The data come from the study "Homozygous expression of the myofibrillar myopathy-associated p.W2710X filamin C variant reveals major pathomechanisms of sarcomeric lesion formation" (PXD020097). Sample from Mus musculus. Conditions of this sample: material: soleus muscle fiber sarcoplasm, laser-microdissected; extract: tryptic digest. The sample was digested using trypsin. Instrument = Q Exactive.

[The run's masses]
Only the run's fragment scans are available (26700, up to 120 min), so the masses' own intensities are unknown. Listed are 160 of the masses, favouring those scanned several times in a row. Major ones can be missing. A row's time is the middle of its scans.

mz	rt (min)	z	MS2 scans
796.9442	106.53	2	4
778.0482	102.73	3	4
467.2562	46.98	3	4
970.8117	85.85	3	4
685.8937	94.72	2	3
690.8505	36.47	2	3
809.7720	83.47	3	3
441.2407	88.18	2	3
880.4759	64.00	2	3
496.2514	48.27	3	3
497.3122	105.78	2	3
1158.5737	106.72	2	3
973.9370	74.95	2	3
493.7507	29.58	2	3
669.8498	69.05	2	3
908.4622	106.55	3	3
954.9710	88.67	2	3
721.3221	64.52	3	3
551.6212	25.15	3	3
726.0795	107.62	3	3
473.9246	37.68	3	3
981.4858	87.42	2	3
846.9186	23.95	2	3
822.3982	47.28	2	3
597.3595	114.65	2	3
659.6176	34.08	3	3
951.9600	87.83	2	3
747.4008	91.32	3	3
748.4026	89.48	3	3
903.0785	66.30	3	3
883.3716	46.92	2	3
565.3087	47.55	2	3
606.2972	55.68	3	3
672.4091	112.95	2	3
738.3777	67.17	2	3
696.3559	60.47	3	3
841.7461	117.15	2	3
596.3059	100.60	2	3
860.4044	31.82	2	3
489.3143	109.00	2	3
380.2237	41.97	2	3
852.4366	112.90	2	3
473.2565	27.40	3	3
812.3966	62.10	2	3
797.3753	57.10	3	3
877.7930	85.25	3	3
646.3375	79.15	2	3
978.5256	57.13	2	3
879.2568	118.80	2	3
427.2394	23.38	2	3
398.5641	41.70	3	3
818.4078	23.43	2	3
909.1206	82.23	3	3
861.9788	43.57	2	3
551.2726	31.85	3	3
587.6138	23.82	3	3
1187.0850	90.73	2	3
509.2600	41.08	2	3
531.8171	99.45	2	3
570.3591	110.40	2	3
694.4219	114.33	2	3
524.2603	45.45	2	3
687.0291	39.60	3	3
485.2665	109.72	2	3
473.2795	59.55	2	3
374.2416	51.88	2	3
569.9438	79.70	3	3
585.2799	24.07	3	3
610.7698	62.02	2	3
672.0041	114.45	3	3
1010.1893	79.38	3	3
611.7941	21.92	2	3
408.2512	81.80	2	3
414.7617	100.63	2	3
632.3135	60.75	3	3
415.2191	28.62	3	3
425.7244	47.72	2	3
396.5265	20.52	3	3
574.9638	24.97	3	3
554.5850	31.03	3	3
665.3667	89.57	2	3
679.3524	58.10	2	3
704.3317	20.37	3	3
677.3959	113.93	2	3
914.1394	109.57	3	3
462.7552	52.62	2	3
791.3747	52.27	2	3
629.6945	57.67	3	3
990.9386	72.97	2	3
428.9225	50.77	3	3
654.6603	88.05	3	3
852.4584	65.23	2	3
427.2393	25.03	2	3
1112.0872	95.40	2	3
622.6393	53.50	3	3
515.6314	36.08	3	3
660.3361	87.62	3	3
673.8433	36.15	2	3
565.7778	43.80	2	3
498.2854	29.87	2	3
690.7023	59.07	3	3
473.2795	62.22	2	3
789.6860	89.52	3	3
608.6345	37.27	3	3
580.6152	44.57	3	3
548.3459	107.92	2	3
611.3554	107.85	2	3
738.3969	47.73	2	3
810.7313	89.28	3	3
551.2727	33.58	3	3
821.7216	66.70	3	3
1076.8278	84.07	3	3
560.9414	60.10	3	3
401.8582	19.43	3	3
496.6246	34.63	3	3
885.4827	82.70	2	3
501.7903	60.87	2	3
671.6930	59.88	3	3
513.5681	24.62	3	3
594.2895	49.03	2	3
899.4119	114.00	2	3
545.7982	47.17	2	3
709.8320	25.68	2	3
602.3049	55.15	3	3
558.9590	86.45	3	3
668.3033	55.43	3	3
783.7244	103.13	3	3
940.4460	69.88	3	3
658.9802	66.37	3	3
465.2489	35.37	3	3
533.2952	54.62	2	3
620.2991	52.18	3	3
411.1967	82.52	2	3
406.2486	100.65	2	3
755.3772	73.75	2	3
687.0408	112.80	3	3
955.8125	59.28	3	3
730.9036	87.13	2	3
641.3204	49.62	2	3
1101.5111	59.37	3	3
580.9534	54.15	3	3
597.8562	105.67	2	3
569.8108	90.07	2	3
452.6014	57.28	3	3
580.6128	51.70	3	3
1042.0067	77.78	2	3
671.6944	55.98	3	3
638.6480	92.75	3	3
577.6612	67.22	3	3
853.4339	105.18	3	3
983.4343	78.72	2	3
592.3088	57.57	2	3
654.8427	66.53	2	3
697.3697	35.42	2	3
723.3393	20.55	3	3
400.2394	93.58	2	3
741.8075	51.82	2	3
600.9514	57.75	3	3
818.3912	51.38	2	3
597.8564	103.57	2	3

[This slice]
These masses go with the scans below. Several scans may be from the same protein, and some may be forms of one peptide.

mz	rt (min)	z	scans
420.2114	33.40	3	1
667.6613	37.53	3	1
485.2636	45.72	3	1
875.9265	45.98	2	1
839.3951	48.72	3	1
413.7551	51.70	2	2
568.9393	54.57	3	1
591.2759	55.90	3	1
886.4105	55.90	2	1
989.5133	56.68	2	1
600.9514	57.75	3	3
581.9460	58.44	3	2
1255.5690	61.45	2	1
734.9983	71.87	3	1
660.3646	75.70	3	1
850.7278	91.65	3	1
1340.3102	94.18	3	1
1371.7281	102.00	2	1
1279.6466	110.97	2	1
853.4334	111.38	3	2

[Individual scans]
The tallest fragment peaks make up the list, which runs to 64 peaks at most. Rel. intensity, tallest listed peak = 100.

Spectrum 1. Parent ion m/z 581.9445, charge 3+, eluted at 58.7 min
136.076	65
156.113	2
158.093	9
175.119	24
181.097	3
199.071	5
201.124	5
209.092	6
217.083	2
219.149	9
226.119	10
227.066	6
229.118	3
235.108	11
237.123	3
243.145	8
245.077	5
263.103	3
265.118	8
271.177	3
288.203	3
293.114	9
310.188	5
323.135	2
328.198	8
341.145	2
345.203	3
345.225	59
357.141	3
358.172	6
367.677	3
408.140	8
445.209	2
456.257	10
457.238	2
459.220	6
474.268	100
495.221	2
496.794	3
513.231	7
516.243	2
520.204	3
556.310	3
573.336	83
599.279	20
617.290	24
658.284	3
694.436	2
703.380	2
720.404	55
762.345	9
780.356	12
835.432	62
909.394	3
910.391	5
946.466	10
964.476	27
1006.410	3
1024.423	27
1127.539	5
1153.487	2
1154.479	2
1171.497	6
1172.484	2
Best candidate: NKDTGTYEDFVEGLR (prob. 99%)
Protein: Myosin light chain 3 (Myl3, P09542)
Assigned peaks:
136.076  Imm-Y
158.093  y1-NH3
175.119  y1
199.071  internal-DT-H2O
201.124  internal-VE-CO
217.083  internal-DT
226.119  b2-NH3
227.066  internal-ED-H2O
229.118  internal-VE
235.108  internal-DF-CO
237.123  internal-TY-CO
243.145  b2
245.077  internal-ED
263.103  internal-DF
265.118  internal-TY
271.177  y2-NH3
288.203  y2
293.114  internal-YE
328.198  y3-NH3
341.145  b3-NH3
345.225  y3
358.172  b3
408.140  internal-YED
456.257  y4-H2O
457.238  y4-NH3
459.220  b4
474.268  y4
516.243  b5
556.310  y5-NH3
573.336  y5
599.279  b6-H2O
617.290  b6
703.380  y6-NH3
720.404  y6
762.345  b7-H2O
780.356  b7
835.432  y7
909.394  b8
946.466  y8-H2O
964.476  y8
1006.410  b9-H2O
1024.423  b9
1127.539  y9
1153.487  b10-H2O
1171.497  b10

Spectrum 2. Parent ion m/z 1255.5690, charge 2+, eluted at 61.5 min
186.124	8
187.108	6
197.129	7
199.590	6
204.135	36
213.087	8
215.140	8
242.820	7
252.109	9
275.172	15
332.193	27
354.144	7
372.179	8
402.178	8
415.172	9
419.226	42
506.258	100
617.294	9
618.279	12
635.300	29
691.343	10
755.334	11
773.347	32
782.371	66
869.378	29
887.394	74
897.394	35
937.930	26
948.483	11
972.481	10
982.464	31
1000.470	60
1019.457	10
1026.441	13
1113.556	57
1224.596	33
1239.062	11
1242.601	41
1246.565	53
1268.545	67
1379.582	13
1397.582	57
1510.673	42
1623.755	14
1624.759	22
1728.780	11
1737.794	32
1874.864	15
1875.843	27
Best candidate: EIETYHNLLEGGQEDFESSGAGK (prob. 99%)
Protein: Keratin, type I cytoskeletal 9 (KRT9, P35527, Homo sapiens) (or a close relative), a common contaminant
Assigned peaks:
186.124  y2-H2O
187.108  y2-NH3
204.135  y2
215.140  a2
252.109  internal-HN
275.172  y3
332.193  y4
372.179  b3
402.178  internal-TYH
415.172  internal-YHN
419.226  y5
506.258  y6
617.294  y7-H2O
618.279  b5-H2O
635.300  y7
755.334  b6-H2O
773.347  b6
782.371  y8
869.378  b7-H2O
887.394  b7
897.394  y9
937.930  y18++
972.481  a8
982.464  b8-H2O
1000.470  b8
1019.457  y19++
1026.441  y10
1113.556  b9
1224.596  b10-H2O
1242.601  b10
1246.565  parent-H2O++
1268.545  y13
1379.582  y14-H2O
1397.582  y14
1510.673  y15
1623.755  y16
1624.759  y16 iso1
1728.780  b15
1737.794  y17
1874.864  y18
1875.843  b16

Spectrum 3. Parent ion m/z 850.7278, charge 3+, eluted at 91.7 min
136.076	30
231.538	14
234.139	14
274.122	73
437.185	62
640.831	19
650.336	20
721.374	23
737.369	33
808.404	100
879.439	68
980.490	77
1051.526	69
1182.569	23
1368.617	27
Best candidate: LC[+57.0215]YVALDFEQEMATAASSSSLEK (prob. 90%)
Protein: Actin, cytoplasmic 2 (Actg1, P63260) (or a close relative)
Assigned peaks:
136.076  Imm-Y
274.122  b2
437.185  b3
650.336  y6
737.369  y7
808.404  y8
879.439  y9
980.490  y10
1051.526  y11
1182.569  y12
1368.617  b11

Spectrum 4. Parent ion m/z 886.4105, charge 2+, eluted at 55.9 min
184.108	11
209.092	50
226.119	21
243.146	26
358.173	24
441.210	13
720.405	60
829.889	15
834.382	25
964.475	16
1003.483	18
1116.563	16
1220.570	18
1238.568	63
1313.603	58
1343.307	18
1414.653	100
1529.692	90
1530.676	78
Best candidate: NKDTGT[+27.9949]YEDFVEGLR (prob. 35%)
Protein: Myosin light chain 3 (Myl3, P09542), if the peptide is right
Assigned peaks:
226.119  b2-NH3
243.146  b2
358.173  b3
441.210  b4-H2O
720.405  y6
964.475  y8
1238.568  y10-H2O
1313.603  y11
1414.653  y12

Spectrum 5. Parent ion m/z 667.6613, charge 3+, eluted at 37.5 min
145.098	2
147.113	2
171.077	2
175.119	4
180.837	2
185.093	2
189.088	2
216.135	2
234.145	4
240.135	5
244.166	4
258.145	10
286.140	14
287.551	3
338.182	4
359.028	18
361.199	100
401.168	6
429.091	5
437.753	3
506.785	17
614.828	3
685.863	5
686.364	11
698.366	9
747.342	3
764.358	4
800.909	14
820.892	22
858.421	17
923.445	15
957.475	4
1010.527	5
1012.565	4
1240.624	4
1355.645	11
Best candidate: K[+27.9949]EDTEKERPVEVGDWR (prob. 40%)
Protein: Troponin I, slow skeletal muscle (Tnni1, Q9WUZ5), if the peptide is right
Assigned peaks:
175.119  y1
258.145  a2
286.140  b2
361.199  y2
401.168  b3
685.863  y11++
800.909  y13++
820.892  b14++
858.421  y14++
957.475  y8
1240.624  b10

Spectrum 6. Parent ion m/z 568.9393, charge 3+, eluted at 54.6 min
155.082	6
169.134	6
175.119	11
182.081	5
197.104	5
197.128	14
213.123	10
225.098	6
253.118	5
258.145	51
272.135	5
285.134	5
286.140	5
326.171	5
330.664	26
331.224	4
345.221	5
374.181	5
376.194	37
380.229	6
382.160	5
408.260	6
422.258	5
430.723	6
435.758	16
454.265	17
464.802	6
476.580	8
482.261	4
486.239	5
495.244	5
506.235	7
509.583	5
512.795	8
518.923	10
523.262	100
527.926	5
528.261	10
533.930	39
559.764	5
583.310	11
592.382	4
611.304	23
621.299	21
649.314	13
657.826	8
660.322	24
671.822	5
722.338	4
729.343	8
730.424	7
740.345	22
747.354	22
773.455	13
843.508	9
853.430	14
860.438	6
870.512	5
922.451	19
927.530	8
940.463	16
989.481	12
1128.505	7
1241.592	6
Best candidate: [+57.0215]-QPEASISQTEIDSSR (prob. 15%); PGPKGNSGGDGPAGPPGER picked at isotope +1 (prob. 10%)
Protein: Protein mono-ADP-ribosyltransferase PARP4 (Parp4, E9PYK3), if the peptide is right
Assigned peaks (top candidate):
175.119  y1
559.764  y10-NH3++
1128.505  b10
1241.592  b11

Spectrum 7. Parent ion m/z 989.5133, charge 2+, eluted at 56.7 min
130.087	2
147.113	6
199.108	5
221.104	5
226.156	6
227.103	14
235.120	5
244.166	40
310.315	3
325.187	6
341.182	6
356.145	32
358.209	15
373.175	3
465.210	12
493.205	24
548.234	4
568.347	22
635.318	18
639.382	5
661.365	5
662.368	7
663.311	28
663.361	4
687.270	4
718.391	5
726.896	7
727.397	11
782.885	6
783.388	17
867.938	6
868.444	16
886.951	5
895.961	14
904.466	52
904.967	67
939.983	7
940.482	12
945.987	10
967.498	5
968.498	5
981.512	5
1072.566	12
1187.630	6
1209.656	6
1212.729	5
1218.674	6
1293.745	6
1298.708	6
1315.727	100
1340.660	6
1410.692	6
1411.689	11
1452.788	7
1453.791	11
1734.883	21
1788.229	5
Best candidate: VAPEEHPVLLTEAPLNPK with an aluminium ion in place of three protons (+23.958 Da) (unlocalised) (prob. 90%)
Protein: Actin, cytoplasmic 2 (Actg1, P63260) (or a close relative)
Assigned peaks:
130.087  y1-NH3
147.113  y1
199.108  internal-PE-CO
226.156  y2-H2O
227.103  internal-PE
235.120  internal-HP
244.166  y2
325.187  internal-PLN
341.182  y3-NH3
356.145  internal-PEE
358.209  y3
493.205  internal-PEEH
568.347  y5
635.318  a6
639.382  y6
663.311  b6
726.896  y13++
727.397  y13++ iso1
867.938  b16++
904.466  y16++
904.967  y16++ iso1
939.983  y17++
940.482  y17++ iso1
1218.674  y11
1298.708  y12-NH3
1315.727  y12
1410.692  b13
1452.788  y13
1453.791  y13 iso1
1734.883  b16

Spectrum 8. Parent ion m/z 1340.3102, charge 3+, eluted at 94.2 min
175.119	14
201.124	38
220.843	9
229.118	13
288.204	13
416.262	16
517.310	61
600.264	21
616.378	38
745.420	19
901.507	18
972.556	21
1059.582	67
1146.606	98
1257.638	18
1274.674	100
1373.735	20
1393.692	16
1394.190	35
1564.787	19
Best candidate: DIENQYETQITQIEHEVSSSGQEVQSSAK[+27.9949]EVTQLR (prob. 40%)
Protein: Keratin, type I cytoskeletal 9 (KRT9, P35527, Homo sapiens) (or a close relative), a common contaminant, if the peptide is right
Assigned peaks:
175.119  y1
201.124  a2
229.118  b2
288.204  y2
416.262  y3
517.310  y4
600.264  b5
616.378  y5
745.420  y6
901.507  y7
972.556  y8
1059.582  y9
1146.606  y10
1257.638  y11-NH3
1274.674  y11
1373.735  y12

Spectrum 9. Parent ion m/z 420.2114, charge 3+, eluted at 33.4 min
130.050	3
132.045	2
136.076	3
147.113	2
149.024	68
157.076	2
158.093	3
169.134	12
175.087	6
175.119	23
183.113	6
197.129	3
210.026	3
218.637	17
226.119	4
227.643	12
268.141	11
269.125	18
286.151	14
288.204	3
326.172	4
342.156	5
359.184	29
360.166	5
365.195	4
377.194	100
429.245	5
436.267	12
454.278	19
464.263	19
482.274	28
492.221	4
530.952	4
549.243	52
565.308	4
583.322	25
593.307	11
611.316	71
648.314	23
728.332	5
Best candidate: ERPVEVGDW[+15.9949]R (prob. 90%)
Protein: Troponin I, slow skeletal muscle (Tnni1, Q9WUZ5)
Assigned peaks:
158.093  y1-NH3
169.134  internal-PV-CO
175.119  y1
197.129  internal-PV
268.141  b2-H2O
269.125  b2-NH3
286.151  b2
326.172  internal-PVE
359.184  y2-H2O
360.166  y2-NH3
365.195  b3-H2O
377.194  y2
454.278  a4
464.263  b4-H2O
482.274  b4
492.221  y3
549.243  y4
583.322  a5
593.307  b5-H2O
611.316  b5
648.314  y5

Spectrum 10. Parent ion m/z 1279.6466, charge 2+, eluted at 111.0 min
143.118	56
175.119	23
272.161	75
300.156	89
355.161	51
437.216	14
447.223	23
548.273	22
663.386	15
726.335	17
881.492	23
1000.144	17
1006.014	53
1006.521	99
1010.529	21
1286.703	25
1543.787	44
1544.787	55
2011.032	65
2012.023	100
Best candidate: [+57.0215]-IEFTPEQIEEFKEAFLLFDR (prob. 35%)
Protein: Myosin light chain 3 (Myl3, P09542), if the peptide is right
Assigned peaks:
143.118  a1
175.119  y1
272.161  a2
300.156  b2
355.161  internal-PEQ
437.216  y3
447.223  b3
548.273  b4
663.386  y5
726.335  internal-PEQIEE
881.492  y7
1006.014  y16++
1006.521  y16++ iso1
1010.529  y8
1543.787  y12
1544.787  y12 iso1
2011.032  y16
2012.023  y16 iso1

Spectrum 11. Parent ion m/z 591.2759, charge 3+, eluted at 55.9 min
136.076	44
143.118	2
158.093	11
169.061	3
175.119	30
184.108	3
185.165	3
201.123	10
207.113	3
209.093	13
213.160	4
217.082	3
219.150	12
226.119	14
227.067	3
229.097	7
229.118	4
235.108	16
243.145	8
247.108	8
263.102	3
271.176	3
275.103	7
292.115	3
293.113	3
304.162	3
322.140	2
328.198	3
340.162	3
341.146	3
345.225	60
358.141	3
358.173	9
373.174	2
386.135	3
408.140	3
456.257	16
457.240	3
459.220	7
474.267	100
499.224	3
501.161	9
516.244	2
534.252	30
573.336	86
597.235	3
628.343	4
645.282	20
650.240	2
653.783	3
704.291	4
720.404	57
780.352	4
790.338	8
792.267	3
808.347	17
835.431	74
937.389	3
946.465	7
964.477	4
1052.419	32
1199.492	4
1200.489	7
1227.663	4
Against scan 1, the neutral mass is about 27.99 Da heavier. Recurring here: scan 1's b5, y1, y3, y4, y5, y6, y7 and y8. Shifted by that mass: scan 1's b6 to 645.282, b7 to 808.347, b8 to 937.389, b9 to 1052.419, b10 to 1199.492.
Best candidate: NKDTGT[+27.9949]YEDFVEGLR (prob. 90%)
Protein: Myosin light chain 3 (Myl3, P09542)
Assigned peaks:
136.076  Imm-Y
158.093  y1-NH3
175.119  y1
201.123  internal-VE-CO
217.082  internal-DT
226.119  b2-NH3
229.118  internal-VE
235.108  internal-DF-CO
243.145  b2
263.102  internal-DF
271.176  y2-NH3
275.103  internal-T[+27.9949]Y-H2O
293.113  internal-T[+27.9949]Y
328.198  y3-NH3
340.162  b3-H2O
341.146  b3-NH3
345.225  y3
358.173  b3
408.140  internal-YED
456.257  y4-H2O
457.240  y4-NH3
459.220  b4
474.267  y4
516.244  b5
573.336  y5
645.282  b6
720.404  y6
780.352  a7
790.338  b7-H2O
808.347  b7
835.431  y7
937.389  b8
946.465  y8-H2O
964.477  y8
1052.419  b9
1199.492  b10

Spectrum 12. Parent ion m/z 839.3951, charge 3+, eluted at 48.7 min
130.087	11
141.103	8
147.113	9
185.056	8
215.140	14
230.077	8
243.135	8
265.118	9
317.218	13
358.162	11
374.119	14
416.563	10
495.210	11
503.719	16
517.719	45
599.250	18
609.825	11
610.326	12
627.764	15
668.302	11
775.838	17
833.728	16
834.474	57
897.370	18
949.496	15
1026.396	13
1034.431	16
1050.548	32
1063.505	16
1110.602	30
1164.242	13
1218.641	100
Best candidate: DNGDGTHTVHYTPATDGPYTVAVK (prob. 90%)
Protein: Filamin-C (Flnc, Q8VHX6)
Assigned peaks:
130.087  y1-NH3
147.113  y1
230.077  b2
265.118  internal-YT
317.218  y3
517.719  b10++
599.250  b11++
609.825  y12++
610.326  y12++ iso1
833.728  parent-NH3+++
834.474  y8
897.370  b9
949.496  y9
1034.431  b10
1050.548  y10
1218.641  y12

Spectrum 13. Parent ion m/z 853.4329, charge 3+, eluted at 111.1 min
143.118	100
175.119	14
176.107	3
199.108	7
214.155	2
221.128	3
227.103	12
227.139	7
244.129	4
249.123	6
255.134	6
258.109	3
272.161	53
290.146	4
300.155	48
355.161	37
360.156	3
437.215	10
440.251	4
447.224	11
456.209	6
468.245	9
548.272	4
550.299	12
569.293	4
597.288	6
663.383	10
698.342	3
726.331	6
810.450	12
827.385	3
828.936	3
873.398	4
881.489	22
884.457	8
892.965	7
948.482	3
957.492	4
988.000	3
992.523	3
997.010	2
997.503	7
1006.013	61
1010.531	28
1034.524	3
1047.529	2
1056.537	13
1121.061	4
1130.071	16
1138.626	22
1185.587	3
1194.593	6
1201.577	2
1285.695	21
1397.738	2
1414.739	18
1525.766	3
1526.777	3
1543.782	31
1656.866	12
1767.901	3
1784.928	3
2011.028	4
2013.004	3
Best candidate: [+57.0215]-IEFTPEQIEEFKEAFLLFDR (prob. 80%)
Protein: Myosin light chain 3 (Myl3, P09542), if the peptide is right
Assigned peaks:
143.118  a1
175.119  y1
199.108  internal-TP
221.128  internal-FT-CO
227.103  internal-PE
249.123  internal-FT
258.109  internal-EQ
272.161  a2
290.146  y2
300.155  b2
355.161  internal-PEQ
437.215  y3
447.224  b3
456.209  internal-TPEQ
468.245  internal-PEQI
548.272  b4
550.299  y4
597.288  internal-PEQIE
663.383  y5
726.331  internal-PEQIEE
810.450  y6
828.936  y13++
881.489  y7
884.457  y14-NH3++
892.965  y14++
948.482  y15-H2O++
957.492  y15++
992.523  y8-H2O
997.010  y16-H2O++
997.503  b8-H2O
1006.013  y16++
1010.531  y8
1047.529  y17-H2O++
1056.537  y17++
1121.061  y18-H2O++
1130.071  y18++
1138.626  y9
1185.587  y19-H2O++
1194.593  y19++
1285.695  y10
1414.739  y11
1525.766  y12-H2O
1526.777  y12-H2O iso1
1543.782  y12
1656.866  y13
1767.901  y14-NH3
1784.928  y14
2011.028  y16

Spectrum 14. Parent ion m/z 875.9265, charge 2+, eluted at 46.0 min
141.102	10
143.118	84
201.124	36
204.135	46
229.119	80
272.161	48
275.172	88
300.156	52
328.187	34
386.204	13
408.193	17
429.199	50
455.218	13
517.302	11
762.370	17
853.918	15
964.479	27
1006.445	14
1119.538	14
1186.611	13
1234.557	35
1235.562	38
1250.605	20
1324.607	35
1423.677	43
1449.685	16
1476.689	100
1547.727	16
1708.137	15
Best candidate: no peptide assigned

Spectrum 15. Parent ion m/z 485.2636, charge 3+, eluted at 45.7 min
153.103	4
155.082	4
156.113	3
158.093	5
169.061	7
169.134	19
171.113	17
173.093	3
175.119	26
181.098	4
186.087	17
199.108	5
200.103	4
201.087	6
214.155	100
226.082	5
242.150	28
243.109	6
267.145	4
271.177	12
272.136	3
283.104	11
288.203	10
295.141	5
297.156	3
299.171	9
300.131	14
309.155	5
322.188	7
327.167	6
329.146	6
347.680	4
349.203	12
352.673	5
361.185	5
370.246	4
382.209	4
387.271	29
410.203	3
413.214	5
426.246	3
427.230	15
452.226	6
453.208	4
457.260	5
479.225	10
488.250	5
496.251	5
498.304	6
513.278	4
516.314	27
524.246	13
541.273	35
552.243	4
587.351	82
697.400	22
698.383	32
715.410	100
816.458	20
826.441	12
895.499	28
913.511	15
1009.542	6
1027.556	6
Best candidate: [+57.0215]-ALGQNPTQAEVLR (prob. 70%)
Protein: Myosin light chain 3 (Myl3, P09542), if the peptide is right
Assigned peaks:
158.093  y1-NH3
171.113  internal-LG
173.093  internal-AE-CO
175.119  y1
181.098  internal-PT-H2O
186.087  internal-GQ
199.108  internal-PT
200.103  internal-QA
201.087  internal-AE
214.155  a2
242.150  b2
243.109  internal-QN
271.177  a3
288.203  y2
299.171  b3
300.131  internal-GQN
309.155  internal-PTQ-H2O
327.167  internal-PTQ
329.146  internal-QAE
349.203  y6-H2O++
370.246  y3-NH3
387.271  y3
410.203  b4-NH3
413.214  internal-LGQN
427.230  b4
457.260  y8++
498.304  y4-H2O
513.278  a5
516.314  y4
524.246  b5-NH3
541.273  b5
587.351  y5
697.400  y6-H2O
698.383  y6-NH3
715.410  y6
816.458  y7
895.499  y8-H2O
913.511  y8
1009.542  y9-H2O
1027.556  y9

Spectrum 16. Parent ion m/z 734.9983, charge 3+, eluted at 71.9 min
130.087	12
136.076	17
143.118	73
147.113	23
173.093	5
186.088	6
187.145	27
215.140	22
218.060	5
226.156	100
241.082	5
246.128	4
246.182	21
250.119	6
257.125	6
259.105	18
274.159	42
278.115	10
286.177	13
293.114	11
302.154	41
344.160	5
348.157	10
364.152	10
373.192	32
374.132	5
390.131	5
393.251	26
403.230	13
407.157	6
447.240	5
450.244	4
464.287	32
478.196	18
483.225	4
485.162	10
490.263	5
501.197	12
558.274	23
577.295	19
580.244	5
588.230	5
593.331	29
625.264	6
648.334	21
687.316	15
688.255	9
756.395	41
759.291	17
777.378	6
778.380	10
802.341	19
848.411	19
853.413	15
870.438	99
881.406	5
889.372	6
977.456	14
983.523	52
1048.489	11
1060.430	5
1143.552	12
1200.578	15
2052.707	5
Best candidate: [+57.0215]-LMAGQEDSNGC[+57.0215]INYEAFVK (prob. 70%)
Protein: Myosin light chain 3 (Myl3, P09542), if the peptide is right
Assigned peaks:
130.087  y1-NH3
136.076  Imm-Y
143.118  a1
147.113  y1
186.088  internal-GQ
218.060  internal-GC[+57.0215]
246.182  y2
250.119  internal-NY-CO
257.125  internal-AGQ
259.105  internal-SNG
274.159  a2
278.115  internal-NY
293.114  internal-YE
302.154  b2
348.157  internal-EAF
364.152  internal-YEA
373.192  b3
374.132  internal-DSNG
393.251  y3
407.157  internal-NYE
464.287  y4
478.196  internal-NYEA
558.274  b5
593.331  y5
687.316  b6
756.395  y6
802.341  b7
853.413  y7-NH3
870.438  y7
889.372  b8
983.523  y8
1060.430  b10
1143.552  y9
1200.578  y10

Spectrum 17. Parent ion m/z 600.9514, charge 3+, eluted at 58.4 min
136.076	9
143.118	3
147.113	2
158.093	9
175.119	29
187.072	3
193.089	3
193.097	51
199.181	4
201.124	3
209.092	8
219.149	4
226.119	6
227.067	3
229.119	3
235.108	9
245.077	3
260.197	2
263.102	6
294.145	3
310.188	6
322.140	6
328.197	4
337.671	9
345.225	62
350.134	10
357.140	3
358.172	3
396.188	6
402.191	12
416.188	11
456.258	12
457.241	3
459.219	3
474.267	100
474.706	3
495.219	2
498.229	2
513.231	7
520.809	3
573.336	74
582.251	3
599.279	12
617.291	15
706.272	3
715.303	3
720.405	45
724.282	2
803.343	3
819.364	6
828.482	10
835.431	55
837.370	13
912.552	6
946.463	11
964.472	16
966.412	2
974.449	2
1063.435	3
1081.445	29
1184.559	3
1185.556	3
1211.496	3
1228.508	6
Best candidate: not identified

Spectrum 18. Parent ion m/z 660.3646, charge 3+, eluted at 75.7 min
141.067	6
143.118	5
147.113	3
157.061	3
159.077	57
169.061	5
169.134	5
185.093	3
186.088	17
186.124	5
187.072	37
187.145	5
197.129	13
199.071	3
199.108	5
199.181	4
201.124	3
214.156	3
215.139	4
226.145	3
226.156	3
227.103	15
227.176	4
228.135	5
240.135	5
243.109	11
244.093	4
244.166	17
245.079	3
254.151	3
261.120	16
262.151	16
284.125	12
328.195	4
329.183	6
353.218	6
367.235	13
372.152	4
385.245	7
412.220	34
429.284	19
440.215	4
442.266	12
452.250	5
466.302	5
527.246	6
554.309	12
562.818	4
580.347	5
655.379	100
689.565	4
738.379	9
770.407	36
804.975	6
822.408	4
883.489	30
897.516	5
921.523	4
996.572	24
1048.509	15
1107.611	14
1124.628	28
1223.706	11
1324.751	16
Best candidate: DAGQGLLTVQILDPEGKPK (prob. 99%)
Protein: Filamin-C (Flnc, Q8VHX6)
Assigned peaks:
147.113  y1
159.077  a2
169.061  b2-H2O
186.088  internal-GQ
186.124  internal-GK
187.072  b2
187.145  internal-LT-CO
197.129  internal-LT-H2O
199.108  internal-PE-CO
199.181  internal-LL-CO
201.124  internal-TV
215.139  internal-LT
226.156  y2-H2O
227.103  internal-PE
227.176  internal-LL
228.135  internal-VQ
243.109  internal-GQG
244.093  b3
244.166  y2
284.125  internal-PEG
328.195  y6++
329.183  internal-TVQ
372.152  b4
385.245  internal-GLLT
412.220  internal-PEGK
429.284  y4
442.266  internal-LTVQ
554.309  y10-NH3++
562.818  y10++
655.379  y6
738.379  b8-H2O
770.407  y7
883.489  y8
996.572  y9
1107.611  y10-NH3
1124.628  y10
1223.706  y11
1324.751  y12

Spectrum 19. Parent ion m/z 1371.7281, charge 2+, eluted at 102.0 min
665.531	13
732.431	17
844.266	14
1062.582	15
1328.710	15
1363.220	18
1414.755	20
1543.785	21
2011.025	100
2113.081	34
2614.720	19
Best candidate: IKIEFTPEQIEEFKEAFLLFDR (prob. 60%)
Protein: Myosin light chain 3 (Myl3, P09542), if the peptide is right
Assigned peaks:
732.431  b6
1328.710  b11
1363.220  parent-NH3++
1414.755  y11
1543.785  y12
2011.025  y16

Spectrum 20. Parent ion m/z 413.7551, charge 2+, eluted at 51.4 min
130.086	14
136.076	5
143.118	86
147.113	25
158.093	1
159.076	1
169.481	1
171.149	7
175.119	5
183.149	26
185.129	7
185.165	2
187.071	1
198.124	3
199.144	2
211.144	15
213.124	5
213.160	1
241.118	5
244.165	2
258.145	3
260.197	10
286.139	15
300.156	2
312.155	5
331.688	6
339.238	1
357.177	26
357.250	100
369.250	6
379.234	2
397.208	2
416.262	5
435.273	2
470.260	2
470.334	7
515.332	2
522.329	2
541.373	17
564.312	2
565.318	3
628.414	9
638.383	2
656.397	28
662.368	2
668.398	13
Best candidate: GELGIPLK (prob. 99%)
Protein: Chromatin assembly factor 1 subunit B (Chaf1b, Q9D0N7)
Assigned peaks:
130.086  y1-NH3
147.113  y1
159.076  a2
187.071  b2
260.197  y2
300.156  b3
339.238  y3-H2O
357.177  b4
357.250  y3
470.260  b5
470.334  y4

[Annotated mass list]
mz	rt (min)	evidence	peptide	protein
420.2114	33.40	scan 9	ERPVEVGDW[+15.9949]R	Tnni1
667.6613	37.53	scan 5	K[+27.9949]EDTEKERPVEVGDWR (only a guess)	Tnni1, if the peptide is right
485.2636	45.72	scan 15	[+57.0215]-ALGQNPTQAEVLR (uncertain)	Myl3, if the peptide is right
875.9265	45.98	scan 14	unlabelled	-
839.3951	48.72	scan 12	DNGDGTHTVHYTPATDGPYTVAVK	Flnc
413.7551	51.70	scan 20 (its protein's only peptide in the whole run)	GELGIPLK	Chaf1b (rests on one peptide)
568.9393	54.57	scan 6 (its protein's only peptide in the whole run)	[+57.0215]-QPEASISQTEIDSSR (only a guess)	Parp4, if the peptide is right (rests on one peptide)
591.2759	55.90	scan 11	NKDTGT[+27.9949]YEDFVEGLR	Myl3
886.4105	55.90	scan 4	NKDTGT[+27.9949]YEDFVEGLR (only a guess)	Myl3, if the peptide is right
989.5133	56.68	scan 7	VAPEEHPVLLTEAPLNPK plus an aluminium ion in place of three protons (+23.958 Da), site not determined	Actg1 (or a close relative)
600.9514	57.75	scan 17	unlabelled	-
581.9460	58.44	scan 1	NKDTGTYEDFVEGLR	Myl3
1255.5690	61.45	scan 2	EIETYHNLLEGGQEDFESSGAGK	KRT9 of Homo sapiens (or a close relative), a contaminant
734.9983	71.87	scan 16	[+57.0215]-LMAGQEDSNGC[+57.0215]INYEAFVK (uncertain)	Myl3, if the peptide is right
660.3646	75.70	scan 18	DAGQGLLTVQILDPEGKPK	Flnc
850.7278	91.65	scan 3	LC[+57.0215]YVALDFEQEMATAASSSSLEK	Actg1 (or a close relative)
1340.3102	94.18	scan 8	DIENQYETQITQIEHEVSSSGQEVQSSAK[+27.9949]EVTQLR (only a guess)	KRT9 of Homo sapiens (or a close relative), a contaminant, if the peptide is right
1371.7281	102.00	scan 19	IKIEFTPEQIEEFKEAFLLFDR (uncertain)	Myl3, if the peptide is right
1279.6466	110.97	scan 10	[+57.0215]-IEFTPEQIEEFKEAFLLFDR (only a guess)	Myl3, if the peptide is right
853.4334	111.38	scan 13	[+57.0215]-IEFTPEQIEEFKEAFLLFDR (uncertain)	Myl3, if the peptide is right

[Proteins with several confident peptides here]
- Scans 3 and 7: 2 peptides of Actin, cytoplasmic 2 (Actg1, P63260). These scans cover residues 96-113 and 216-238 of its 375 residues. Each could also come from a close relative.
- Scans 12 and 18: 2 peptides of Filamin-C (Flnc, Q8VHX6). These scans cover residues 1496-1519 and 1569-1587 of its 2726 residues.